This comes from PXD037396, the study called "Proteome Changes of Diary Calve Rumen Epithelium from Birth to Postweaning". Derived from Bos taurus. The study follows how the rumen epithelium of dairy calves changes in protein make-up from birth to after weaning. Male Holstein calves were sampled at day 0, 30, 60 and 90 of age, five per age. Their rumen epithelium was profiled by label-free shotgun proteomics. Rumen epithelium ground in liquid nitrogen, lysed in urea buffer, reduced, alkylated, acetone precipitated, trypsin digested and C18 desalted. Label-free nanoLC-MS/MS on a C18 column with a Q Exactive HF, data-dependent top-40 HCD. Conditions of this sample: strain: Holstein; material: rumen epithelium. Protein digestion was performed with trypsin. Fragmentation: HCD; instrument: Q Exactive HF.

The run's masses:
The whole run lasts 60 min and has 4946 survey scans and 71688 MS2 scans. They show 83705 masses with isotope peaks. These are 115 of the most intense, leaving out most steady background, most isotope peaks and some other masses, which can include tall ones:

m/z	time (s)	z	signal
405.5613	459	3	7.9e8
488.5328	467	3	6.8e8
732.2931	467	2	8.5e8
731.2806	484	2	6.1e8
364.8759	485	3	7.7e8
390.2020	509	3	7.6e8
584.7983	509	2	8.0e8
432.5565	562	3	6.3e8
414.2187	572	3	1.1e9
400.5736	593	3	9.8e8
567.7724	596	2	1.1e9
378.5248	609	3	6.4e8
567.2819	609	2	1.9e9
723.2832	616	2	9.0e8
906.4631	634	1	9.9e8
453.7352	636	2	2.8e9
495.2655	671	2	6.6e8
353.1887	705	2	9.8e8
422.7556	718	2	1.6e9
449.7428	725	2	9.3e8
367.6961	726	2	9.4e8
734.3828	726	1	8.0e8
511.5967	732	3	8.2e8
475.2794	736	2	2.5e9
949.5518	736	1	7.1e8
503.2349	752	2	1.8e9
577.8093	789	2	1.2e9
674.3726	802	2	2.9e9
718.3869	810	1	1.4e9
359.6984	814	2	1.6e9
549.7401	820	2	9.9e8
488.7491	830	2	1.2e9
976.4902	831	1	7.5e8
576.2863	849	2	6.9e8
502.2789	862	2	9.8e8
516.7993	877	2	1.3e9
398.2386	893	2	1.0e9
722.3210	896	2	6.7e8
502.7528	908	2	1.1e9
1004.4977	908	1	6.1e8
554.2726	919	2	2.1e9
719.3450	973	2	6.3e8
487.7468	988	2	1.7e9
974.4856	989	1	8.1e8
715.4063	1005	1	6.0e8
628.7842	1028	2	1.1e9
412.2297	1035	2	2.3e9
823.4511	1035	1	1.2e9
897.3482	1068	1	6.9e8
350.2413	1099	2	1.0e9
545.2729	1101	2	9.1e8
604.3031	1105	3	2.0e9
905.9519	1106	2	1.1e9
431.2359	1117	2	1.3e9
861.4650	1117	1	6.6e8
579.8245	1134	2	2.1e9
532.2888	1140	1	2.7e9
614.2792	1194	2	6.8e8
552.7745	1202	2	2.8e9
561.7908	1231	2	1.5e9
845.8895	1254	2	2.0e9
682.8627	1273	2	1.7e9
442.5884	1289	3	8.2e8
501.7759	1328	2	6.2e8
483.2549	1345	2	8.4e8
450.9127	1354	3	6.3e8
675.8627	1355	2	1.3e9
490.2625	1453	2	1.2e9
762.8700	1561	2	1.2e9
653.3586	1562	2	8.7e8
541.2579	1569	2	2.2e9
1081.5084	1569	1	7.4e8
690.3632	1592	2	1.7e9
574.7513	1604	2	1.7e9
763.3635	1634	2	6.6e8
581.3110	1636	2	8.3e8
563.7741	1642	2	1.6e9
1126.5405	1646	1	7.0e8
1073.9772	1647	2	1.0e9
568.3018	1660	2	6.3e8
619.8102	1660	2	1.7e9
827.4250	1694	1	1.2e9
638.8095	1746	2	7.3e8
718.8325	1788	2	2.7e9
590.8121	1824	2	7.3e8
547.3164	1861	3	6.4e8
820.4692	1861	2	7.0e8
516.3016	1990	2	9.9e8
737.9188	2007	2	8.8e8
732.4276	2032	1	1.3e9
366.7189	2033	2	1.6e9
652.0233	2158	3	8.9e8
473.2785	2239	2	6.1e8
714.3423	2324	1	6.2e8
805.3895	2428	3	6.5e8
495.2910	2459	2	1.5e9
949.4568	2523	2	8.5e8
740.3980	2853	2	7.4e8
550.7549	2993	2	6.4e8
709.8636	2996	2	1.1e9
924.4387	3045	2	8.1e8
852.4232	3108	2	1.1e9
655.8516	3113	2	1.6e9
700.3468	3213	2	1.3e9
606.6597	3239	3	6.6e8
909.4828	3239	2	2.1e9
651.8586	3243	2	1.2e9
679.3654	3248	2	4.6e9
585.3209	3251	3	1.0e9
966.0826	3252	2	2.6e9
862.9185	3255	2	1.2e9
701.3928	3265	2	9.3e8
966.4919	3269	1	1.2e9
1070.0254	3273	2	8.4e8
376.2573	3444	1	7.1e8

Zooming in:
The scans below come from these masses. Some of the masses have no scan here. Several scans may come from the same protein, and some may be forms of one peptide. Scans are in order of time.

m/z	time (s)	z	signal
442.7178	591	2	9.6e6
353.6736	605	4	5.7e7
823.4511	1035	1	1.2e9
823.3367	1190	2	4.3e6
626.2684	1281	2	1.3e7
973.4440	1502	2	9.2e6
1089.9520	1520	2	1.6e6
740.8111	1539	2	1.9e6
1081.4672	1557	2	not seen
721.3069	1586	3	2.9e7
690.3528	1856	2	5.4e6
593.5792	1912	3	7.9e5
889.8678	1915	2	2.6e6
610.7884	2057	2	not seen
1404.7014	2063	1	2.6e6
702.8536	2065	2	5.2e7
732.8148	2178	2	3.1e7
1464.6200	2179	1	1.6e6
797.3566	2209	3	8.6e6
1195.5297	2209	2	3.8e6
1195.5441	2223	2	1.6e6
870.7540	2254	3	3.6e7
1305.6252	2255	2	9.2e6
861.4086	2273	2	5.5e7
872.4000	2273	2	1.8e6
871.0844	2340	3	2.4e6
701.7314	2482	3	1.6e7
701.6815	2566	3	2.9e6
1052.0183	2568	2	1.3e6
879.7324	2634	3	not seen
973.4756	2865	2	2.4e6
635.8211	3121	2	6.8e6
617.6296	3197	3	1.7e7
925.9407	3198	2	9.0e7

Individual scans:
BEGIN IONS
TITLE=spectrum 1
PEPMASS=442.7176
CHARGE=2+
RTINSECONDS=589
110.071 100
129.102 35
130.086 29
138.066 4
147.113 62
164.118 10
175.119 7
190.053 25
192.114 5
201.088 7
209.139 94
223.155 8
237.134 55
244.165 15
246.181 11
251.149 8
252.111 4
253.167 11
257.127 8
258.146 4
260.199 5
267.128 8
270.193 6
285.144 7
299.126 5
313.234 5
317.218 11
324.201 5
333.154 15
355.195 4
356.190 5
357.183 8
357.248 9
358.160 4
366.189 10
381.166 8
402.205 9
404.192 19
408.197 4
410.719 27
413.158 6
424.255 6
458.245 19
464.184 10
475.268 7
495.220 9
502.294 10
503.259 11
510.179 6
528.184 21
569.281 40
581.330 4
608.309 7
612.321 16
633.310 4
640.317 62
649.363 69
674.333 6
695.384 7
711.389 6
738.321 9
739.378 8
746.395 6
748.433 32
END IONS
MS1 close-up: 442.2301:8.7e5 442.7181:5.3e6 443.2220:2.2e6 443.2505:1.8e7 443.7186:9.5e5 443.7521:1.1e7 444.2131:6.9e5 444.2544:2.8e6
Top candidate: (ac)-M(ox)NHSPLK [firm]
From: Plakophilin-1 (PKP1, Q28161)
Annotated peaks: 110.071: imm. H, 147.113: y1+, 129.102: y1-H2O+, 130.086: y1-NH3+, 410.719: precursor-CH4SO++, 190.053: b1+, 528.184: b4+, 464.184: b4-CH4SO+, 357.248: y3+, 738.321: b6+, 695.384: y6+, 413.158: a3+, 510.179: b4-H2O+, 260.199: y2+, 581.330: y5+
Further peaks fit a co-eluting peptide: HVFGQAVK (2+), giving 237.134: b2+, 246.181: y2+, 317.218: y3+, 502.294: y5+, 569.281: b5+, 640.317: b6+, 649.363: y6+, 748.433: y7+

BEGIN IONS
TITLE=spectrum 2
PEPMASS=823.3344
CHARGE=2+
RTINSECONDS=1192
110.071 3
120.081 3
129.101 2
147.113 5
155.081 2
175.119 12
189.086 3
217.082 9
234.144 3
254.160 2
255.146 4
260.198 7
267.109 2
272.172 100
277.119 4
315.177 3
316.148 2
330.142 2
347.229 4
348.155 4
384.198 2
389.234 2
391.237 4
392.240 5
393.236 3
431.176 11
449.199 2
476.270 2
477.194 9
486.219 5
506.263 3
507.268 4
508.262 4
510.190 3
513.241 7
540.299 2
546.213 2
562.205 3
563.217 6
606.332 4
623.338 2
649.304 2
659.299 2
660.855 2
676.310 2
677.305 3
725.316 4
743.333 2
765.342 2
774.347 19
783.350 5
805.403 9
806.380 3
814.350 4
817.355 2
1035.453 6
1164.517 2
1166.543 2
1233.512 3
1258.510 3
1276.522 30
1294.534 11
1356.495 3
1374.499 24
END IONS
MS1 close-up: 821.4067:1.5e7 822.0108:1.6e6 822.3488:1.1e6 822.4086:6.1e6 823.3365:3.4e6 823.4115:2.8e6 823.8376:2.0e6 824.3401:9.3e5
Top candidate: ASRS(ph)EPDLYC(cam)DPR [good]
From: Plakophilin-1 (PKP1, Q28161)
Annotated peaks: 272.172: y2+, 1276.522: b11-H3PO4+, 1374.499: b11+, 774.347: precursor-H3PO4++, 175.119: y1+, 513.241: b5-H3PO4+, 1035.453: y8+, 725.316: b7-H3PO4+, 255.146: y2-NH3+, 1356.495: b11-H2O+, 315.177: b3+, 1233.512: y10-H3PO4+, 384.198: b4-H3PO4+, 254.160: y2-H2O+

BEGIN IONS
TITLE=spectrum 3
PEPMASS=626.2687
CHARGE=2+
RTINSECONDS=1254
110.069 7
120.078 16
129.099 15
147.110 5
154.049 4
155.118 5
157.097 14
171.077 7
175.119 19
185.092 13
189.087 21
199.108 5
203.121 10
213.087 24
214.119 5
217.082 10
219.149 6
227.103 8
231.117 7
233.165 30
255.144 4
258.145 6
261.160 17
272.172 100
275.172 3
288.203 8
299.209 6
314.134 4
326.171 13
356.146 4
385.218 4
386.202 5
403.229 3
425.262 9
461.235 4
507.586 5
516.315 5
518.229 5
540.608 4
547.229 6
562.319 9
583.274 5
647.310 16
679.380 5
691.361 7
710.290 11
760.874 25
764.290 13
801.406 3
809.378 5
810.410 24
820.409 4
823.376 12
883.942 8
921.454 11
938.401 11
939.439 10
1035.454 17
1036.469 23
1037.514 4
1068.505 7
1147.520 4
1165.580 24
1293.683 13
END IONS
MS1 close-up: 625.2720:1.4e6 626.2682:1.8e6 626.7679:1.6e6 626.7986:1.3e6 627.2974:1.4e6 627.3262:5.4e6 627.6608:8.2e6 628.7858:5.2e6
Against scan 2, the neutral mass is about 394.13 Da lighter. The peaks in common include that scan's y1+, y2+ and y8+.
Top candidate: SEPDLYC(cam)DPR [firm]
From: Plakophilin-1 (PKP1, Q28161)
Annotated peaks: 272.172: y2+, 189.087: a2+, 175.119: y1+, 1035.454: y8+, 326.171: internal PDL, 764.290: internal PDLYC(cam)D, 823.376: y6+, 710.290: y5+, 938.401: y7+, 217.082: b2+, 547.229: y4+, 518.229: y8++, 314.134: b3+, 255.144: y2-NH3+
Further peaks fit a co-eluting peptide: SPEEMYIQQK (2+), giving 185.092: b2+, 275.172: y2+, 403.229: y3+, 516.315: y4+, 679.380: y5+, 1068.505: y8+

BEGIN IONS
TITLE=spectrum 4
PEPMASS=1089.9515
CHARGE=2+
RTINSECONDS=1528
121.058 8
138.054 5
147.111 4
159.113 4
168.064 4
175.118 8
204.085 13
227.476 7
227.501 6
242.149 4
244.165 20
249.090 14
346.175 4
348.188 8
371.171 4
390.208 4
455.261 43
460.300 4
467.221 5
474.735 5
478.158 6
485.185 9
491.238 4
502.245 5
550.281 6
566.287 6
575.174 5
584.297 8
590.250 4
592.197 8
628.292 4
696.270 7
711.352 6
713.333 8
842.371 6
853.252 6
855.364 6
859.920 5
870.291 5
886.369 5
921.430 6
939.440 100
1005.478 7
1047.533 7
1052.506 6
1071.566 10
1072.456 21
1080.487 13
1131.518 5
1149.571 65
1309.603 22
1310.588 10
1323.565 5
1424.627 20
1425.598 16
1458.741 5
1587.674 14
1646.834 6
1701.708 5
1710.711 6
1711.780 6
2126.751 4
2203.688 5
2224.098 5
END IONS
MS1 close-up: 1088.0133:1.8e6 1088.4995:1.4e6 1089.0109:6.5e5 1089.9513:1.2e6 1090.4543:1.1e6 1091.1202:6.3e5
Top candidate: M(ox)TN(deam)NNYDC(cam)PLPEEEPNPK [fair] / M(ox)TNN(deam)NYDC(cam)PLPEEEPNPK [speculative]
From: Plakophilin-1 (PKP1, Q28161)
Annotated peaks (first sequence): 939.440: y8+, 1149.571: y10+, 455.261: y4+, 1309.603: y11+, 244.165: y2+, 1424.627: y12+, 249.090: b2+, 1587.674: y13+, 485.185: internal PEEE, 592.197: b5+, 584.297: y5+, 713.333: y6+, 842.371: y14-H2O++, 921.430: y8-H2O+, 566.287: y5-H2O+, 1052.506: y9+, 478.158: b4+, 853.252: b7-NH3+, 870.291: b7+, 575.174: b5-NH3+, 1701.708: y14+, 371.171: internal C(cam)PL, 147.111: y1+

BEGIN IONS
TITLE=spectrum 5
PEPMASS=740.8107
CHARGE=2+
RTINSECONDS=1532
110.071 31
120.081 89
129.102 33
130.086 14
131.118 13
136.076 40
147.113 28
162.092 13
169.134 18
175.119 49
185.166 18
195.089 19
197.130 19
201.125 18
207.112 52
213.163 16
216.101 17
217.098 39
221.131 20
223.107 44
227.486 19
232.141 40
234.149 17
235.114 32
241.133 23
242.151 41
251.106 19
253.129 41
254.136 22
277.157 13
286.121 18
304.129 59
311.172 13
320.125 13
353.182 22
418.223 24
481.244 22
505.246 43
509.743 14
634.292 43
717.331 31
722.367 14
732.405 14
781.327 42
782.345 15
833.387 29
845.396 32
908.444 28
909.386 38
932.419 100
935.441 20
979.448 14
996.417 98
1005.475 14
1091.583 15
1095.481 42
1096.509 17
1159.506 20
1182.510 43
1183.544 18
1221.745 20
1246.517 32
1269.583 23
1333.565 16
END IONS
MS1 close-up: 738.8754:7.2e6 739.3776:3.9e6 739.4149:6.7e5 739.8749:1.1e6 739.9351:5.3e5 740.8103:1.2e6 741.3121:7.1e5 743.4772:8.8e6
Top candidate: FSSYSQM(ox)ESWGR [firm]
From: Plakophilin-1 (PKP1, Q28161)
Annotated peaks: 932.419: y8-CH4SO+, 996.417: y8+, 120.081: imm. F, 304.129: b3-H2O+, 207.112: a2+, 175.119: y1+, 1182.510: y10-CH4SO+, 634.292: y5+, 505.246: y4+, 781.327: y6+, 1095.481: y9-CH4SO+, 136.076: imm. Y, 232.141: y2+, 217.098: b2-H2O+, 909.386: y7+, 1246.517: y10+, 717.331: y6-CH4SO+, 418.223: y3+, 1333.565: y11+

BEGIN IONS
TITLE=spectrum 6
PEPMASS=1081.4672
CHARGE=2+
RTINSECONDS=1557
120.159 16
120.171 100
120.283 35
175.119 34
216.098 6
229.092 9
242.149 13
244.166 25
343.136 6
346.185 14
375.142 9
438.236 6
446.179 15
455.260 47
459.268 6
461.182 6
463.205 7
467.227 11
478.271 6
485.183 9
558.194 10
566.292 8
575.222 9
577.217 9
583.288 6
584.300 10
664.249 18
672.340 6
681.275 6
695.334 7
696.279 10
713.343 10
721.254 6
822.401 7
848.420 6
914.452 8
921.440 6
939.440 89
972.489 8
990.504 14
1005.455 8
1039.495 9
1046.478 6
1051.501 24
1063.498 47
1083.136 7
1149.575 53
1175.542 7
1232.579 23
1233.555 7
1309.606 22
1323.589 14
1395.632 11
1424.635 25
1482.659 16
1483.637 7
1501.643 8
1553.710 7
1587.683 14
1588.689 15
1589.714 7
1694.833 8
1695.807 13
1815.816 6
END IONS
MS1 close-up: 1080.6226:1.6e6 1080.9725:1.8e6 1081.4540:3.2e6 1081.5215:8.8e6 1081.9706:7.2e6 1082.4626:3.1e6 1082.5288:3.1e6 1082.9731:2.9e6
Top candidate: MTNNNYDC(cam)PLPEEEPNPK [firm]
From: Plakophilin-1 (PKP1, Q28161)
Annotated peaks: 939.440: y8+, 1149.575: y10+, 455.260: y4+, 244.166: y2+, 1424.635: y12+, 1309.606: y11+, 1588.689: y13+ iso1, 1587.683: y13+, 713.343: y6+, 696.279: internal PEEEPN, 584.300: y5+, 558.194: b5-NH3+, 485.183: internal PEEE, 575.222: b5+, 566.292: y5-H2O+, 695.334: y6-H2O+, 721.254: b6-NH3+, 921.440: y8-H2O+, 438.236: y4-NH3+, 461.182: b4+, 343.136: internal NNN

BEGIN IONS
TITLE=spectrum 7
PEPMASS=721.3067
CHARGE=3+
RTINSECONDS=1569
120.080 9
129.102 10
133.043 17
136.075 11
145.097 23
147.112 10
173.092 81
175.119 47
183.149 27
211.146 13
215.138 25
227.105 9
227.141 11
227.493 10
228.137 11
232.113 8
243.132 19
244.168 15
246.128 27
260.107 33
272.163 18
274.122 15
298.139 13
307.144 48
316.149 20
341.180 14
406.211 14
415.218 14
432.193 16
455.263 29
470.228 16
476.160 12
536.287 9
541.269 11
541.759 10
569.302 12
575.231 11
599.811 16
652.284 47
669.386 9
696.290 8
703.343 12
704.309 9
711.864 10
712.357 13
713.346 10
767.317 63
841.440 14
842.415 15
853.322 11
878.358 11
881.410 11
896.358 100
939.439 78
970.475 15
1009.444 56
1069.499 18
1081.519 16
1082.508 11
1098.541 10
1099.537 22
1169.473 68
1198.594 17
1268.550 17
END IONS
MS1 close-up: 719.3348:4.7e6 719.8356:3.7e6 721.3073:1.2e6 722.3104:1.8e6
Same neutral mass as scan 6, in a different charge state and at about the same time. The peaks in common include scan 6's b5+, y2+, y4+, y6+ and y8+.
Top candidate: MTNNNYDC(cam)PLPEEEPNPK [good]
From: Plakophilin-1 (PKP1, Q28161)
Annotated peaks: 939.439: y8+, 455.263: y4+, 133.043: imm. C(cam), 470.228: y8++, 244.168: y2+, 341.180: y3-NH3+, 136.075: imm. Y, 575.231: b5+, 228.137: y4++, 853.322: b7+, 227.141: y2-NH3+, 147.112: y1+, 713.346: y6+, 129.102: y1-H2O+, 704.309: y12-NH3++

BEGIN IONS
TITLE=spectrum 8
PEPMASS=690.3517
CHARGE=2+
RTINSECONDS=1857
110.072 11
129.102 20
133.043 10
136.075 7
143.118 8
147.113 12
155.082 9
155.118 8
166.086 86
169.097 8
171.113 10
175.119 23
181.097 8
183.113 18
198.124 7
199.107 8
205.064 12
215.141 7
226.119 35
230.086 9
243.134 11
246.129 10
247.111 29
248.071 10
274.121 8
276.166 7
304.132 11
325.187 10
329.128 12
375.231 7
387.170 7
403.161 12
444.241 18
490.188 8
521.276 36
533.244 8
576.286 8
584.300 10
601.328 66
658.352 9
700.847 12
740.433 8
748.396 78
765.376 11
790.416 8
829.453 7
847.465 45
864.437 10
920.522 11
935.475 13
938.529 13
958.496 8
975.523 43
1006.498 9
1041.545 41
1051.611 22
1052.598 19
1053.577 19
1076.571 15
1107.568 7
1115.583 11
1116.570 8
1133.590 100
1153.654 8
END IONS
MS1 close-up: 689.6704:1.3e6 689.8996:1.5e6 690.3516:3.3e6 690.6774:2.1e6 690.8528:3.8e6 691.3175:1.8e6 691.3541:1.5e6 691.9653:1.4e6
Top candidate: VM(ox)GTQVFPEVTR [firm]
From: Plakophilin-1 (PKP1, Q28161)
Annotated peaks: 1133.590: y10+, 748.396: y6+, 601.328: y5+, 847.465: y7+, 975.523: y8+, 247.111: b2+, 175.119: y1+, 183.113: b2-CH4SO+, 1076.571: y9+, 205.064: internal M(ox)G, 1115.583: y10-H2O+, 304.132: b3+, 584.300: y5-NH3+, 658.352: precursor-CH4SO++, 533.244: b5+, 958.496: y8-NH3+, 1116.570: y10-NH3+, 387.170: b4-H2O+, 276.166: y2+, 375.231: y3+, 829.453: y7-H2O+

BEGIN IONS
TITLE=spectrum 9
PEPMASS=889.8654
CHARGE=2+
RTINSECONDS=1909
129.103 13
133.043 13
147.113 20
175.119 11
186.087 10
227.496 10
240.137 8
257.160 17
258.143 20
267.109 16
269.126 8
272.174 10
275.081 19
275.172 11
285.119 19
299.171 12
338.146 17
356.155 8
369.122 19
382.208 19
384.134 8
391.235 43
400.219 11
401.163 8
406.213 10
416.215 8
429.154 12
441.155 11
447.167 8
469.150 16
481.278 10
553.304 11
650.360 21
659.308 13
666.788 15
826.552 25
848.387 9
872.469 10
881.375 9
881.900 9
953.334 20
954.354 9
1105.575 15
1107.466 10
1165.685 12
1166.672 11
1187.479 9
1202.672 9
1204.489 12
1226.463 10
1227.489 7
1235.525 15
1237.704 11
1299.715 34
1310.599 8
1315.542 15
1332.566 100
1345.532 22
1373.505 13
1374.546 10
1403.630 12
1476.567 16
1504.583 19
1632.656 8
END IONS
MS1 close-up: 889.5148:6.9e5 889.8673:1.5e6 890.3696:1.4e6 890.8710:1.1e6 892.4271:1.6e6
Top candidate: GGC(cam)TAPGAGSDIC(cam)FMQK and a sodium ion in place of a proton (+21.982 Da), position not fixed by the fragments [good]
From: a variant or close relative of Plakophilin-1 (PKP1, Q28161)
Annotated peaks: 1332.566: y12+, 1345.532: a14+, 258.143: y2-NH3+, 953.334: b11+, 147.113: y1+, 1504.583: b15+, 275.081: b3+, 257.160: y2-H2O+, 1476.567: a15+, 1315.542: y12-NH3+, 1235.525: y11+, 666.788: y12++, 129.103: y1-H2O+, 133.043: imm. C(cam), 1373.505: b14+, 429.154: b5-H2O+, 1403.630: y13+, 275.172: y2+, 1226.463: b13+, 186.087: internal GAG, 1107.466: y9+, 406.213: y3+, 447.167: b5+

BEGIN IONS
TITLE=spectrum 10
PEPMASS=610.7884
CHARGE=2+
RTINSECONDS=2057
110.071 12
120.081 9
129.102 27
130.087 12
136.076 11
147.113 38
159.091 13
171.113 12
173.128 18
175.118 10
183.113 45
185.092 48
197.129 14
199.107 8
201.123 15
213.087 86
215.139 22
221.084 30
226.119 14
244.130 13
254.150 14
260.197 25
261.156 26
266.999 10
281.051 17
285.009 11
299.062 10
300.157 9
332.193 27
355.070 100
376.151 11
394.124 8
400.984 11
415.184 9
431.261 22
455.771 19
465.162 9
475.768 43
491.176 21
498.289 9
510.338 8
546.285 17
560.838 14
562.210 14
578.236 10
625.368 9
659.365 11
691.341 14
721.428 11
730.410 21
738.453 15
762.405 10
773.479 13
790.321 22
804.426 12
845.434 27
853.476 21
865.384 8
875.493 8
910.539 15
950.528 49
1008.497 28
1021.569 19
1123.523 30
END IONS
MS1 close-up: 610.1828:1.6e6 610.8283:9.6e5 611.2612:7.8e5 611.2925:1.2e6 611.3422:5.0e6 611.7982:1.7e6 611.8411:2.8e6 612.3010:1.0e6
Top candidate: PDYDALDVANK [firm]
From: Large ribosomal subunit protein uL23 (RPL23A, Q24JY1)
Annotated peaks: 213.087: b2+, 185.092: a2+, 147.113: y1+, 1123.523: y10+, 1008.497: y9+, 845.434: y8+, 332.193: y3+, 129.102: y1-H2O+, 261.156: y2+, 790.321: b7+, 431.261: y4+, 730.410: y7+, 491.176: b4+, 546.285: y5+, 562.210: b5+, 244.130: y2-NH3+, 130.087: y1-NH3+, 136.076: imm. Y, 659.365: y6+, 376.151: b3+, 415.184: internal DALD, 465.162: internal DYDA, 300.157: internal DAL, 394.124: internal DYD

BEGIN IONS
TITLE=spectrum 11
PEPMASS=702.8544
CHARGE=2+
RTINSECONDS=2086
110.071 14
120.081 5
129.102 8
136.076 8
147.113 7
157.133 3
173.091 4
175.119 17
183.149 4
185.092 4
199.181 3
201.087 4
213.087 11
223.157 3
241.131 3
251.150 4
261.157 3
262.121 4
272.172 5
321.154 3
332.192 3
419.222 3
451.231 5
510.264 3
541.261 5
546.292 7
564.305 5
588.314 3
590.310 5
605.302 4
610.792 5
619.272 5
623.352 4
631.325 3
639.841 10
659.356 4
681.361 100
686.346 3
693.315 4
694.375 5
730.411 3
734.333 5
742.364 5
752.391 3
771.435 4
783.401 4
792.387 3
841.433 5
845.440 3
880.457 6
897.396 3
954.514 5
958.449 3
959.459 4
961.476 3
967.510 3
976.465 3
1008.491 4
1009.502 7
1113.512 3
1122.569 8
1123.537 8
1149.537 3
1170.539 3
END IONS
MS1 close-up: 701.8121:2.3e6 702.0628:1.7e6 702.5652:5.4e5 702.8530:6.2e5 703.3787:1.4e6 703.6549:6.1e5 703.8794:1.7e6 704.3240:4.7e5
Compared with scan 10, the neutral mass is about 184.13 Da heavier. Recurring here: that scan's y1+, y2+, y3+, y5+, y7+, y8+, y9+ and y10+.
Top candidate: LAPDYDALDVANK [good]
From: Large ribosomal subunit protein uL23 (RPL23A, Q24JY1)
Annotated peaks: 1123.537: y10+, 129.102: y1-H2O+, 136.076: imm. Y, 546.292: y5+, 147.113: y1+, 610.792: y11++, 1008.491: y9+, 730.411: y7+, 261.157: y2+, 157.133: a2+, 332.192: y3+, 845.440: y8+

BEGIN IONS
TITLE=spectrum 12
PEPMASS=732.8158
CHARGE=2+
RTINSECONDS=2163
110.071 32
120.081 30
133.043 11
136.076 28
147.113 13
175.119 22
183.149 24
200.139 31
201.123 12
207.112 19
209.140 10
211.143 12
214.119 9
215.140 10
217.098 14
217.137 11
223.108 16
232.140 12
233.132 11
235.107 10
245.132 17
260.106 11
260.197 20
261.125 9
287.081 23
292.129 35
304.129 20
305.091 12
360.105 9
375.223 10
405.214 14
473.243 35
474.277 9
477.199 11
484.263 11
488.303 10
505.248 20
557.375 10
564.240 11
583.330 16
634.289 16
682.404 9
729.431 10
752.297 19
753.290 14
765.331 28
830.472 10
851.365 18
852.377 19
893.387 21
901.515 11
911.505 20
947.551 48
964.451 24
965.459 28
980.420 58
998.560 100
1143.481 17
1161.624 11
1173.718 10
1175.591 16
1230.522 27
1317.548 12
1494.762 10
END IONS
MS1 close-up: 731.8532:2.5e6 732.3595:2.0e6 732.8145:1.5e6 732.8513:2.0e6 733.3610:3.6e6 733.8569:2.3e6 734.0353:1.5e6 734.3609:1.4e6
Relative to scan 5, this peptide measures about 15.99 Da lighter. Shared peaks include scan 5's y1+, y2+, y4+ and y5+. Shifted by that mass: scan 5's y6+ to 765.331, y7+ to 893.387, y8+ to 980.420, y10+ to 1230.522, y11+ to 1317.548.
Top candidate: FSSYSQMESWGR [firm]
From: Plakophilin-1 (PKP1, Q28161)
Annotated peaks: 980.420: y8+, 120.081: imm. F, 136.076: imm. Y, 765.331: y6+, 1230.522: y10+, 175.119: y1+, 893.387: y7+, 304.129: b3-H2O+, 505.248: y4+, 207.112: a2+, 1143.481: y9+, 634.289: y5+, 217.098: b2-H2O+, 232.140: y2+, 1317.548: y11+, 235.107: b2+

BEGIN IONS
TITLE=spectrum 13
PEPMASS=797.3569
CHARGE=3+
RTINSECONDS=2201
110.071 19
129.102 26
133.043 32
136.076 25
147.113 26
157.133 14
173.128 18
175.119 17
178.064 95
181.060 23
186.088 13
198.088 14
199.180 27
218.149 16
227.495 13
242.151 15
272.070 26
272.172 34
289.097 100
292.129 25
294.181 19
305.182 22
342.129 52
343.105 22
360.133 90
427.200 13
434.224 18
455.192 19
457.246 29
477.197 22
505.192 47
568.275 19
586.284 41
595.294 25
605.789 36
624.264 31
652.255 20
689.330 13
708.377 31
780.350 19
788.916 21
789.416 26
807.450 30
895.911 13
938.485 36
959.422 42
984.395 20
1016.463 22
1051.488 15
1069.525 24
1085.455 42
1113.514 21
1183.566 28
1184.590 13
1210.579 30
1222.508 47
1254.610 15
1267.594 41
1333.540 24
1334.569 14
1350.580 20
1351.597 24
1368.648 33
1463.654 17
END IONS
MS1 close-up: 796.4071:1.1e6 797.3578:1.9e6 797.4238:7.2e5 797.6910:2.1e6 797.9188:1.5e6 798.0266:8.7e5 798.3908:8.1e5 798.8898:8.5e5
Top candidate: C(cam)QAIGAYYIQHTC(cam)FQDESAK [firm]
From: Plakophilin-1 (PKP1, Q28161)
Annotated peaks: 289.097: b2+, 360.133: b3+, 342.129: b3-H2O+, 1222.508: y10+, 1085.455: y9+, 959.422: y16++, 133.043: a1+, 272.070: b2-NH3+, 129.102: y1-H2O+, 147.113: y1+, 136.076: imm. Y, 292.129: internal GAY, 1333.540: y11-NH3+, 343.105: b3-NH3+, 305.182: y3+, 984.395: y8+, 1350.580: y11+, 455.192: internal GAYY, 110.071: imm. H, 568.275: internal YYIQ, 434.224: y4+, 1463.654: y12+, 218.149: y2+, 242.151: internal AIG, 1051.488: y18++
Further peaks fit a co-eluting peptide: LINANMMVLGHEPR (2+), giving 175.119: y1+, 272.172: y2+, 595.294: y5+, 708.377: y6+, 807.450: y7+, 938.485: y8+, 1069.525: y9+, 1183.566: y10+, 1254.610: y11+, 1368.648: y12+

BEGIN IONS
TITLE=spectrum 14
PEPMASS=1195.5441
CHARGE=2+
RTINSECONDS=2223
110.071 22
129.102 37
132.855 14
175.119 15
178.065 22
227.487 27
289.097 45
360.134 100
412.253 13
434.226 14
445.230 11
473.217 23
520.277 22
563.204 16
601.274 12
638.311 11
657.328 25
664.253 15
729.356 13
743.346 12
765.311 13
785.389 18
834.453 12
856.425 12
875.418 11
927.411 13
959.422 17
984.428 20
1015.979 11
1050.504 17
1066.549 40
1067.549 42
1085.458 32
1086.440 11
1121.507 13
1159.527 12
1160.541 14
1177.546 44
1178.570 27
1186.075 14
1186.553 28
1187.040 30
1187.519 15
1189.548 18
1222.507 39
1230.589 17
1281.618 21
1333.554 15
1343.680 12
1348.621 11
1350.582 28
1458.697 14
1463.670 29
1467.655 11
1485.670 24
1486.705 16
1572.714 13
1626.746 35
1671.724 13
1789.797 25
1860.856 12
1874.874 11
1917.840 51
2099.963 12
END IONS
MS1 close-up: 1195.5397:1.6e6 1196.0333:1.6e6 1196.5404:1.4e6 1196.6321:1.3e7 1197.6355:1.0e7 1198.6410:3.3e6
The same neutral mass as scan 13, at another charge and at about the same time. Recurring here: that scan's b2+, b3+, y4+, y9+, y10+, y11+, y12+ and y16++.
Top candidate: C(cam)QAIGAYYIQHTC(cam)FQDESAK [good]
From: Plakophilin-1 (PKP1, Q28161)
Annotated peaks: 360.134: b3+, 1917.840: y16+, 289.097: b2+, 1222.507: y10+, 129.102: y1-H2O+, 1626.746: y13+, 1085.458: y9+, 1187.040: precursor-NH3++, 1463.670: y12+, 1350.582: y11+, 1789.797: y14+, 473.217: b4+, 110.071: imm. H, 984.428: y8+, 959.422: y16++, 1333.554: y11-NH3+, 434.226: y4+, 927.411: b8+, 601.274: b6+, 1860.856: y15+, 1015.979: y17++

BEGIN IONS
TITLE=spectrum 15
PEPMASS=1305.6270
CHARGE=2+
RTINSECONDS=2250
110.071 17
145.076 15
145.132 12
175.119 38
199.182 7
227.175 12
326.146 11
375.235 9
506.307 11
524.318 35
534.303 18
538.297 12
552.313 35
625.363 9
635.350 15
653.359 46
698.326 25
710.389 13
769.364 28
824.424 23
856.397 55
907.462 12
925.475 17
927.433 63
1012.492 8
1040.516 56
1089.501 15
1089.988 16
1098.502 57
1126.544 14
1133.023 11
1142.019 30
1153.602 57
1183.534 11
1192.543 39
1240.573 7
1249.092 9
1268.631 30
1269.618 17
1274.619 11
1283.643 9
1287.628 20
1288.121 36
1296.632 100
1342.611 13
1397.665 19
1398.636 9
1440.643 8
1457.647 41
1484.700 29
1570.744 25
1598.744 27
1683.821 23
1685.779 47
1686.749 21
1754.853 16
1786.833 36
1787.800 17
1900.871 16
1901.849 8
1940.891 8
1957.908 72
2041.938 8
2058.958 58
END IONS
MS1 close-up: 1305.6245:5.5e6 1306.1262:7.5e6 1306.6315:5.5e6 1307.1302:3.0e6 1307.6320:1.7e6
Top candidate: LLTSHTGNTSNSEDILASAC(cam)YTVR [firm]
From: Plakophilin-1 (PKP1, Q28161)
Annotated peaks: 1296.632: precursor-H2O++, 1957.908: y18+, 927.433: y8+, 2058.958: y19+, 1098.502: y20++, 1153.602: y10+, 1040.516: y9+, 856.397: y7+, 1685.779: y15+, 653.359: b6+, 1457.647: b14+, 1192.543: y22++, 175.119: y1+, 1786.833: y16+, 524.318: a5+, 552.313: b5+, 1142.019: y21++, 1268.631: y11+, 1484.700: y13+, 769.364: y6+, 1598.744: y14+, 1570.744: b15+, 698.326: y5+, 824.424: b8+, 1683.821: b16+, 1397.665: y12+, 534.303: b5-H2O+, 110.071: imm. H, 925.475: b9+, 1900.871: y17+, 1089.988: y20-NH3++, 1754.853: b17+, 635.350: b6-H2O+, 1089.501: y20-H2O++, 1126.544: b11+, 1342.611: b13+, 710.389: b7+, 538.297: y4+, 907.462: b9-H2O+, 227.175: b2+, 1133.023: y21-H2O++, 1183.534: y22-H2O++, 326.146: internal TSH, 625.363: a6+, 375.235: y3+, 1249.092: y23++, 199.182: a2+, 1240.573: y23-NH3++

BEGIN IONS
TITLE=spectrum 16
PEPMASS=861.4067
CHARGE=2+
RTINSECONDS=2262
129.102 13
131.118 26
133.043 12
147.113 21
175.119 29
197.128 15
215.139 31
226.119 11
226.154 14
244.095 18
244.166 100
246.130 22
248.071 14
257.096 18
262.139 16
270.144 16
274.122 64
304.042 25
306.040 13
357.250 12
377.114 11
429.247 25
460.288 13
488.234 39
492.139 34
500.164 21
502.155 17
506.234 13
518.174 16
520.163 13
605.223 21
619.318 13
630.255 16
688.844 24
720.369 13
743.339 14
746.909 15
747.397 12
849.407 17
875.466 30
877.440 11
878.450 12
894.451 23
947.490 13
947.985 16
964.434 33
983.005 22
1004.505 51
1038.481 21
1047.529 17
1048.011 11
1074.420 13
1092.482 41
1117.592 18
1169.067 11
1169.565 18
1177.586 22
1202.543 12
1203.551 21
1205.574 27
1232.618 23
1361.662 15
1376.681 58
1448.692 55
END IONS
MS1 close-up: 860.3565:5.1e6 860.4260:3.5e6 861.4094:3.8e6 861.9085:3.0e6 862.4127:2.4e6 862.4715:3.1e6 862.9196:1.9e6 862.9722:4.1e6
Top candidate: IC(cam)SEDIEC(cam)SGLTIPK [firm]
From: Plakophilin-1 (PKP1, Q28161)
Annotated peaks: 244.166: y2+, 274.122: b2+, 1448.692: y13+, 1004.505: y9+, 492.139: internal C(cam)SED, 875.466: y8+, 1232.618: y11+, 246.130: a2+, 605.223: b5+, 147.113: y1+, 1117.592: y10+, 1361.662: y12+, 226.154: y2-H2O+, 129.102: y1-H2O+, 133.043: imm. C(cam), 357.250: y3+, 377.114: internal C(cam)SE

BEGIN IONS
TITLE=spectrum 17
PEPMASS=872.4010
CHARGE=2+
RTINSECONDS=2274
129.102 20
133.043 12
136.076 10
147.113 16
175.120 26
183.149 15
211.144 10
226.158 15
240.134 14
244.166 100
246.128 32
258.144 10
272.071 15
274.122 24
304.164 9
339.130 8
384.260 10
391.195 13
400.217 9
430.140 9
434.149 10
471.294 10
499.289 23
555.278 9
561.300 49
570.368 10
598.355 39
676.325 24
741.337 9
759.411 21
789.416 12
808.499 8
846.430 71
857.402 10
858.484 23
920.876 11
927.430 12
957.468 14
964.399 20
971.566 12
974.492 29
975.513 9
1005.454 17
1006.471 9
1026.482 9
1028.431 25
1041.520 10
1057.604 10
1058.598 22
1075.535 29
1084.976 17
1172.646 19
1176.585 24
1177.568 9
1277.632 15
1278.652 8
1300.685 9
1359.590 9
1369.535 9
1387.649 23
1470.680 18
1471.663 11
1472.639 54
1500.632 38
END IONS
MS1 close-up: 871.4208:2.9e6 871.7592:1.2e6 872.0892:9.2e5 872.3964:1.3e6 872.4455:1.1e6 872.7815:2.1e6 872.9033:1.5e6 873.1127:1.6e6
Top candidate: IC(cam)SEDIEC(cam)SGLTIPK with a sodium ion in place of a proton (+21.982 Da) (unlocalised) [tentative]
From: Plakophilin-1 (PKP1, Q28161), if the peptide is right
Annotated peaks: 244.166: y2+, 1472.639: a13+, 1500.632: b13+, 246.128: a2+, 274.122: b2+, 129.102: y1-H2O+, 1470.680: y13+, 147.113: y1+, 240.134: internal SGL-H2O, 133.043: imm. C(cam), 258.144: internal SGL, 1369.535: b12-H2O+, 1026.482: y9+

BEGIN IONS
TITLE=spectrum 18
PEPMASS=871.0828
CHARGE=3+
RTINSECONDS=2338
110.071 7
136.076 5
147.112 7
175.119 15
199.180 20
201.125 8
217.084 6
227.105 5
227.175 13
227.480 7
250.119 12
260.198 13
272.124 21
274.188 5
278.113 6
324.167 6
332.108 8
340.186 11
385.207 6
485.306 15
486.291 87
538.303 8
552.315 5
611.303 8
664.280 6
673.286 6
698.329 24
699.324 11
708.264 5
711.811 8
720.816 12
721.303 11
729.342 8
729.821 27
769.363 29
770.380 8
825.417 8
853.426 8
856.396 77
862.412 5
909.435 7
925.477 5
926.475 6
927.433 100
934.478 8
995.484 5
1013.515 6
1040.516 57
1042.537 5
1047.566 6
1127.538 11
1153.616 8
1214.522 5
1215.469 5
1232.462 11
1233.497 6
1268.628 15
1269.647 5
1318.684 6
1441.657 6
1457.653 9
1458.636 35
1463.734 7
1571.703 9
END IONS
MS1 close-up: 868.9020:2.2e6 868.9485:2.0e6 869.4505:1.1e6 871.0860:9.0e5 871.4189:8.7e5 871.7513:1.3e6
Against scan 15, this peptide measures about 0.99 Da heavier. Shared peaks include scan 15's y4+, y5+, y6+, y7+, y8+, y9+, y10+ and y11+. Shifted by that mass: that scan's b8+ to 825.417, b11+ to 1127.538, b14+ to 1458.636, b15+ to 1571.703.
Top candidate: LLTSHTGN(deam)TSNSEDILASAC(cam)YTVR [fair] / LLTSHTGNTSN(deam)SEDILASAC(cam)YTVR [speculative]
From: Plakophilin-1 (PKP1, Q28161)
Annotated peaks (first sequence): 927.433: y8+, 856.396: y7+, 1040.516: y9+, 1458.636: b14+, 769.363: y6+, 729.821: b14++, 698.329: y5+, 199.180: a2+, 175.119: y1+, 1268.628: y11+, 227.175: b2+, 720.816: b14-H2O++, 1127.538: b11+, 721.303: b14-NH3++, 1571.703: b15+, 825.417: b8+, 1153.616: y10+, 201.125: internal TV, 538.303: y4+, 332.108: internal SED, 110.071: imm. H, 909.435: b9-NH3+, 217.084: internal N(deam)T, 552.315: b5+, 136.076: imm. Y, 274.188: y2+, 995.484: b10-H2O+

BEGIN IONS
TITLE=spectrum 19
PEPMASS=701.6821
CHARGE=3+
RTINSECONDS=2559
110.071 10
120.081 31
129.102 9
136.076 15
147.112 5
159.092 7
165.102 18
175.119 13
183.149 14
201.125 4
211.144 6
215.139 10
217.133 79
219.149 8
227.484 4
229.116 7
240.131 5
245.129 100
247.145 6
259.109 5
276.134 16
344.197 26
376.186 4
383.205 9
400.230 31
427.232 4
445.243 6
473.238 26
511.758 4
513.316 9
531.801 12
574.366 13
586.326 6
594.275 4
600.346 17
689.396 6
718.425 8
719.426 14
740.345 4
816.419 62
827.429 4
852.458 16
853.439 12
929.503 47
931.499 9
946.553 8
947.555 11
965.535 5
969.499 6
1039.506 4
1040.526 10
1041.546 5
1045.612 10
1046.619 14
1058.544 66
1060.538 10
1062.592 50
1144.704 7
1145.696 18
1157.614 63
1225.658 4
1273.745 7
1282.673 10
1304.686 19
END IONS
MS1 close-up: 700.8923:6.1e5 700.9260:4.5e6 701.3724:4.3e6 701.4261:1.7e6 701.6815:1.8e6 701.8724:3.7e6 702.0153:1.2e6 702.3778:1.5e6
Top candidate: FQAGSGSWGYPIYN(deam)GTLKR [firm]
From: Plakophilin-1 (PKP1, Q28161)
Annotated peaks: 1062.592: y9+, 120.081: imm. F, 852.458: y7+, 276.134: b2+, 136.076: imm. Y, 574.366: y5+, 175.119: y1+, 531.801: y9++, 1282.673: y11+, 159.092: imm. W, 689.396: y6+, 259.109: b2-NH3+, 965.535: y8+, 1225.658: y10+

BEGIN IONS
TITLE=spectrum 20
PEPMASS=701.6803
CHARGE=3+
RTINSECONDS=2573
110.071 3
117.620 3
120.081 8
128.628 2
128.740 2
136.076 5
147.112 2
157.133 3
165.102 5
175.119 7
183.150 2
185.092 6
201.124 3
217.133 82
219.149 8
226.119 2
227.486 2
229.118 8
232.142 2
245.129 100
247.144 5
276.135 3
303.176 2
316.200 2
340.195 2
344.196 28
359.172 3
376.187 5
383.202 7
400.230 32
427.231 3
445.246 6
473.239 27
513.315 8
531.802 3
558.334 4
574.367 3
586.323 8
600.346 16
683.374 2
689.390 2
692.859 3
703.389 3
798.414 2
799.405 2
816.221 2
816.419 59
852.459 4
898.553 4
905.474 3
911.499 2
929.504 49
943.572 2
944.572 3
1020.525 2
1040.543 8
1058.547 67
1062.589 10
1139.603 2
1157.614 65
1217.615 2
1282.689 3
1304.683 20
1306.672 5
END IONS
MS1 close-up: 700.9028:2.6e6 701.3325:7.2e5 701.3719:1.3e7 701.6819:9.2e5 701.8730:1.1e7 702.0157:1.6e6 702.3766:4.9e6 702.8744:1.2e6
Same precursor as scan 19 and at about the same time. The peaks in common include scan 19's b2+, y1+, y5+, y6+, y7+, y9+, y9++ and y11+.
Top candidate: FQAGSGSWGYPIYN(deam)GTLKR [fair]
From: Plakophilin-1 (PKP1, Q28161), if the peptide is right
Annotated peaks: 1062.589: y9+, 120.081: imm. F, 175.119: y1+, 136.076: imm. Y, 852.459: y7+, 276.135: b2+, 531.802: y9++, 574.367: y5+, 1282.689: y11+, 689.390: y6+

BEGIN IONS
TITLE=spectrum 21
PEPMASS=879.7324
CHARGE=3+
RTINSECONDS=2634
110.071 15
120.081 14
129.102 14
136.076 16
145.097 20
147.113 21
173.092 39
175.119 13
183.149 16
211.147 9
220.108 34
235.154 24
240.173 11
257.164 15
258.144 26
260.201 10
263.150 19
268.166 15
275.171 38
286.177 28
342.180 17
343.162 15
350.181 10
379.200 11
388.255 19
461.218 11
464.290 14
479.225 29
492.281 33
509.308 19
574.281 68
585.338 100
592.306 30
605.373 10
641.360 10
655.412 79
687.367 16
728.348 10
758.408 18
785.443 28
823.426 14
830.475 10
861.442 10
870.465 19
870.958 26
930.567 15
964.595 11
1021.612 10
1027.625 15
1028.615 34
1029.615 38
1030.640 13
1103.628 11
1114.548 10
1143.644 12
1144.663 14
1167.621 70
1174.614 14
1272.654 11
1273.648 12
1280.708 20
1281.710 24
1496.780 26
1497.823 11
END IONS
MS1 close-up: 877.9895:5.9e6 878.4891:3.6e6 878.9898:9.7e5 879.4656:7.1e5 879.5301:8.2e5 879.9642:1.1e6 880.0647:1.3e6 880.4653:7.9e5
Top candidate: TALAYEC(cam)FQDQDNSTLALPSDQK with a sodium ion in place of a proton (+21.982 Da); the site is not settled [tentative]
From: Plakophilin-1 (PKP1, Q28161), if the peptide is right
Annotated peaks: 574.281: y5+, 173.092: b2+, 275.171: y2+, 286.177: b3+, 258.144: y2-NH3+, 147.113: y1+, 145.097: a2+, 758.408: y7+, 687.367: y6+, 136.076: imm. Y, 268.166: b3-H2O+, 129.102: y1-H2O+, 120.081: imm. F

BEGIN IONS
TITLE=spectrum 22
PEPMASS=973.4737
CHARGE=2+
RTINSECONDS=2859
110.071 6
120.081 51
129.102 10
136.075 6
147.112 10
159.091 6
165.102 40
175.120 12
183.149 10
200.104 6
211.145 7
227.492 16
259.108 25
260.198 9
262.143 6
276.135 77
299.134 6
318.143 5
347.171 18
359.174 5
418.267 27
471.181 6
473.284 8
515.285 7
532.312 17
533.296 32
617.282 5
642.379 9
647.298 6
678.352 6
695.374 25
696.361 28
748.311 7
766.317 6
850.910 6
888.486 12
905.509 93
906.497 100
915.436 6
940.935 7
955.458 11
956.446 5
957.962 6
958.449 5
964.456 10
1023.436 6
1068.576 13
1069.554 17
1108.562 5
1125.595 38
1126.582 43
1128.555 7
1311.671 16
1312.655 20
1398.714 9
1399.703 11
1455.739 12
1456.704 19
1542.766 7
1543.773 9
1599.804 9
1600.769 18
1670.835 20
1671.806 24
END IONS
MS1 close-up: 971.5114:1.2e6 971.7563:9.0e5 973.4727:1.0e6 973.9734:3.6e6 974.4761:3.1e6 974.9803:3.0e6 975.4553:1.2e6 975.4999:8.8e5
Against scan 19, this peptide measures about 157.09 Da lighter. Recurring here: scan 19's b2+. Moved by the same mass: scan 19's y6+ to 532.312 (y5+ here), y7+ to 695.374 (y6+ here), y9+ to 905.509 (y8+ here), y10+ to 1068.576 (y9+ here), y11+ to 1125.595 (y10+ here).
Top candidate: FQAGSGSWGYPIYNGTLK [firm]
From: Plakophilin-1 (PKP1, Q28161)
Annotated peaks: 905.509: y8+, 276.135: b2+, 120.081: imm. F, 1125.595: y10+, 418.267: y4+, 259.108: b2-NH3+, 695.374: y6+, 1670.835: y16+, 347.171: b3+, 532.312: y5+, 1311.671: y11+, 1068.576: y9+, 888.486: y8-NH3+, 1455.739: y13+, 129.102: y1-H2O+, 147.112: y1+, 183.149: internal PI-CO, 1398.714: y12+, 260.198: y2+, 1599.804: y15+, 1543.773: y14+ iso1, 1542.766: y14+, 515.285: y5-NH3+, 211.145: internal PI, 200.104: internal QA, 1023.436: b10-H2O+, 678.352: y6-NH3+, 159.091: imm. W, 136.075: imm. Y, 318.143: internal GYP, 1108.562: y10-NH3+

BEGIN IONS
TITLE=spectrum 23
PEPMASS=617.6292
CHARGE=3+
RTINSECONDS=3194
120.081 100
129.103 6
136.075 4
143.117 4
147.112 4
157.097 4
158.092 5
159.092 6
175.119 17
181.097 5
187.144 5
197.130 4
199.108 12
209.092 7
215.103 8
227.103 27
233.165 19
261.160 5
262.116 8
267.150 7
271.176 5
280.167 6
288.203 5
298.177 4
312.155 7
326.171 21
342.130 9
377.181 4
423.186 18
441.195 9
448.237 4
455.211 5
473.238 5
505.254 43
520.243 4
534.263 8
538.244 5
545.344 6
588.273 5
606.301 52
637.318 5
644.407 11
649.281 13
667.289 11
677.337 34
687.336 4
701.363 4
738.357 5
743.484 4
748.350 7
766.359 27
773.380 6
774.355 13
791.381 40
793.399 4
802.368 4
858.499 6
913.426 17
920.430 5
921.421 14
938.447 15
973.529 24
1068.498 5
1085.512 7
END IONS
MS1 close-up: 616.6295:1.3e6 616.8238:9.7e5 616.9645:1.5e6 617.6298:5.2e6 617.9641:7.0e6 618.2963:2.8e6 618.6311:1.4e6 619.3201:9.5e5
Top candidate: EPVDPEVFFNATGC(cam)LR [firm]
From: Plakophilin-1 (PKP1, Q28161)
Annotated peaks: 120.081: imm. F, 606.301: y5+, 505.254: y4+, 791.381: y7+, 677.337: y6+, 766.359: b7+, 227.103: b2+, 326.171: b3+, 423.186: b4-H2O+, 175.119: y1+, 913.426: b8+, 938.447: y8+, 921.421: y8-NH3+, 649.281: b6-H2O+, 774.355: y7-NH3+, 199.108: a2+, 667.289: b6+, 342.130: internal DPE, 441.195: b4+, 534.263: y9-H2O++, 215.103: internal VD, 262.116: internal FN, 312.155: internal PVD, 748.350: b7-H2O+, 1085.512: y9+, 209.092: b2-H2O+, 773.380: y7-H2O+, 271.176: y2-NH3+, 1068.498: y9-NH3+, 288.203: y2+, 158.092: y1-NH3+, 473.238: internal PEVF, 920.430: y8-H2O+, 637.318: internal PVDPEV, 538.244: b5+, 520.243: b5-H2O+, 448.237: y3+, 298.177: a3+

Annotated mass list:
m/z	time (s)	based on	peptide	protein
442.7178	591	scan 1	(ac)-M(ox)NHSPLK	PKP1
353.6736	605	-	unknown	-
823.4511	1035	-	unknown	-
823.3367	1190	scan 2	ASRS(ph)EPDLYC(cam)DPR	PKP1
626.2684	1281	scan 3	SEPDLYC(cam)DPR	PKP1
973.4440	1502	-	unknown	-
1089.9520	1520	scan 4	M(ox)TN(deam)NNYDC(cam)PLPEEEPNPK (site uncertain)	PKP1
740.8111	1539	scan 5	FSSYSQM(ox)ESWGR	PKP1
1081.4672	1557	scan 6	MTNNNYDC(cam)PLPEEEPNPK	PKP1
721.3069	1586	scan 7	MTNNNYDC(cam)PLPEEEPNPK	PKP1
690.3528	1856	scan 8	VM(ox)GTQVFPEVTR	PKP1
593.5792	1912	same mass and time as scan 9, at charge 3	GGC(cam)TAPGAGSDIC(cam)FMQK and a sodium ion in place of a proton (+21.982 Da), position not fixed by the fragments	a variant or close relative of PKP1
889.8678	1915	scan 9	GGC(cam)TAPGAGSDIC(cam)FMQK with a sodium ion in place of a proton (+21.982 Da) (unlocalised)	a variant or close relative of PKP1
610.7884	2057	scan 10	PDYDALDVANK	RPL23A
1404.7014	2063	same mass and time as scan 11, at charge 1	LAPDYDALDVANK	RPL23A
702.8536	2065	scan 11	LAPDYDALDVANK	RPL23A
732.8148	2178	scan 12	FSSYSQMESWGR	PKP1
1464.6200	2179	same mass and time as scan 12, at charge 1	FSSYSQMESWGR	PKP1
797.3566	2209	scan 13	C(cam)QAIGAYYIQHTC(cam)FQDESAK	PKP1
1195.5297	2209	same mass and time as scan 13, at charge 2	C(cam)QAIGAYYIQHTC(cam)FQDESAK	PKP1
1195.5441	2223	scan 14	C(cam)QAIGAYYIQHTC(cam)FQDESAK	PKP1
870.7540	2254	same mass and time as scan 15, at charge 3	LLTSHTGNTSNSEDILASAC(cam)YTVR	PKP1
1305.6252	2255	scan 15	LLTSHTGNTSNSEDILASAC(cam)YTVR	PKP1
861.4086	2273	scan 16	IC(cam)SEDIEC(cam)SGLTIPK	PKP1
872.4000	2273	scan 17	IC(cam)SEDIEC(cam)SGLTIPK plus a sodium ion in place of a proton (+21.982 Da), site not determined (only a guess)	PKP1, if the peptide is right
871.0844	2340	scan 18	LLTSHTGN(deam)TSNSEDILASAC(cam)YTVR (site uncertain)	PKP1
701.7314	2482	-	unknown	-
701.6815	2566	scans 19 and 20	FQAGSGSWGYPIYN(deam)GTLKR	PKP1
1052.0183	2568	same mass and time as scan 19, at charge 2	FQAGSGSWGYPIYN(deam)GTLKR	PKP1
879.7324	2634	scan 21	TALAYEC(cam)FQDQDNSTLALPSDQK with a sodium ion in place of a proton (+21.982 Da) (unlocalised) (only a guess)	PKP1, if the peptide is right
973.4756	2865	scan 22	FQAGSGSWGYPIYNGTLK	PKP1
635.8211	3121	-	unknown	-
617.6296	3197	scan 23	EPVDPEVFFNATGC(cam)LR	PKP1
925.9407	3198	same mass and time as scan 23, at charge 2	EPVDPEVFFNATGC(cam)LR	PKP1

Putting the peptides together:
- Scans 1, 2, 3, 4, 5, 6, 7, 8, 9, 12, 13, 14, 15, 16, 18, 19, 22 and 23: 13 peptides of Plakophilin-1 (PKP1, Q28161) or of its close relatives. Scans 17, 20 and 21 may belong here too.
- Scans 10 and 11: 2 peptides of Large ribosomal subunit protein uL23 (RPL23A, Q24JY1). These scans cover residues 140-152 of its 156 residues.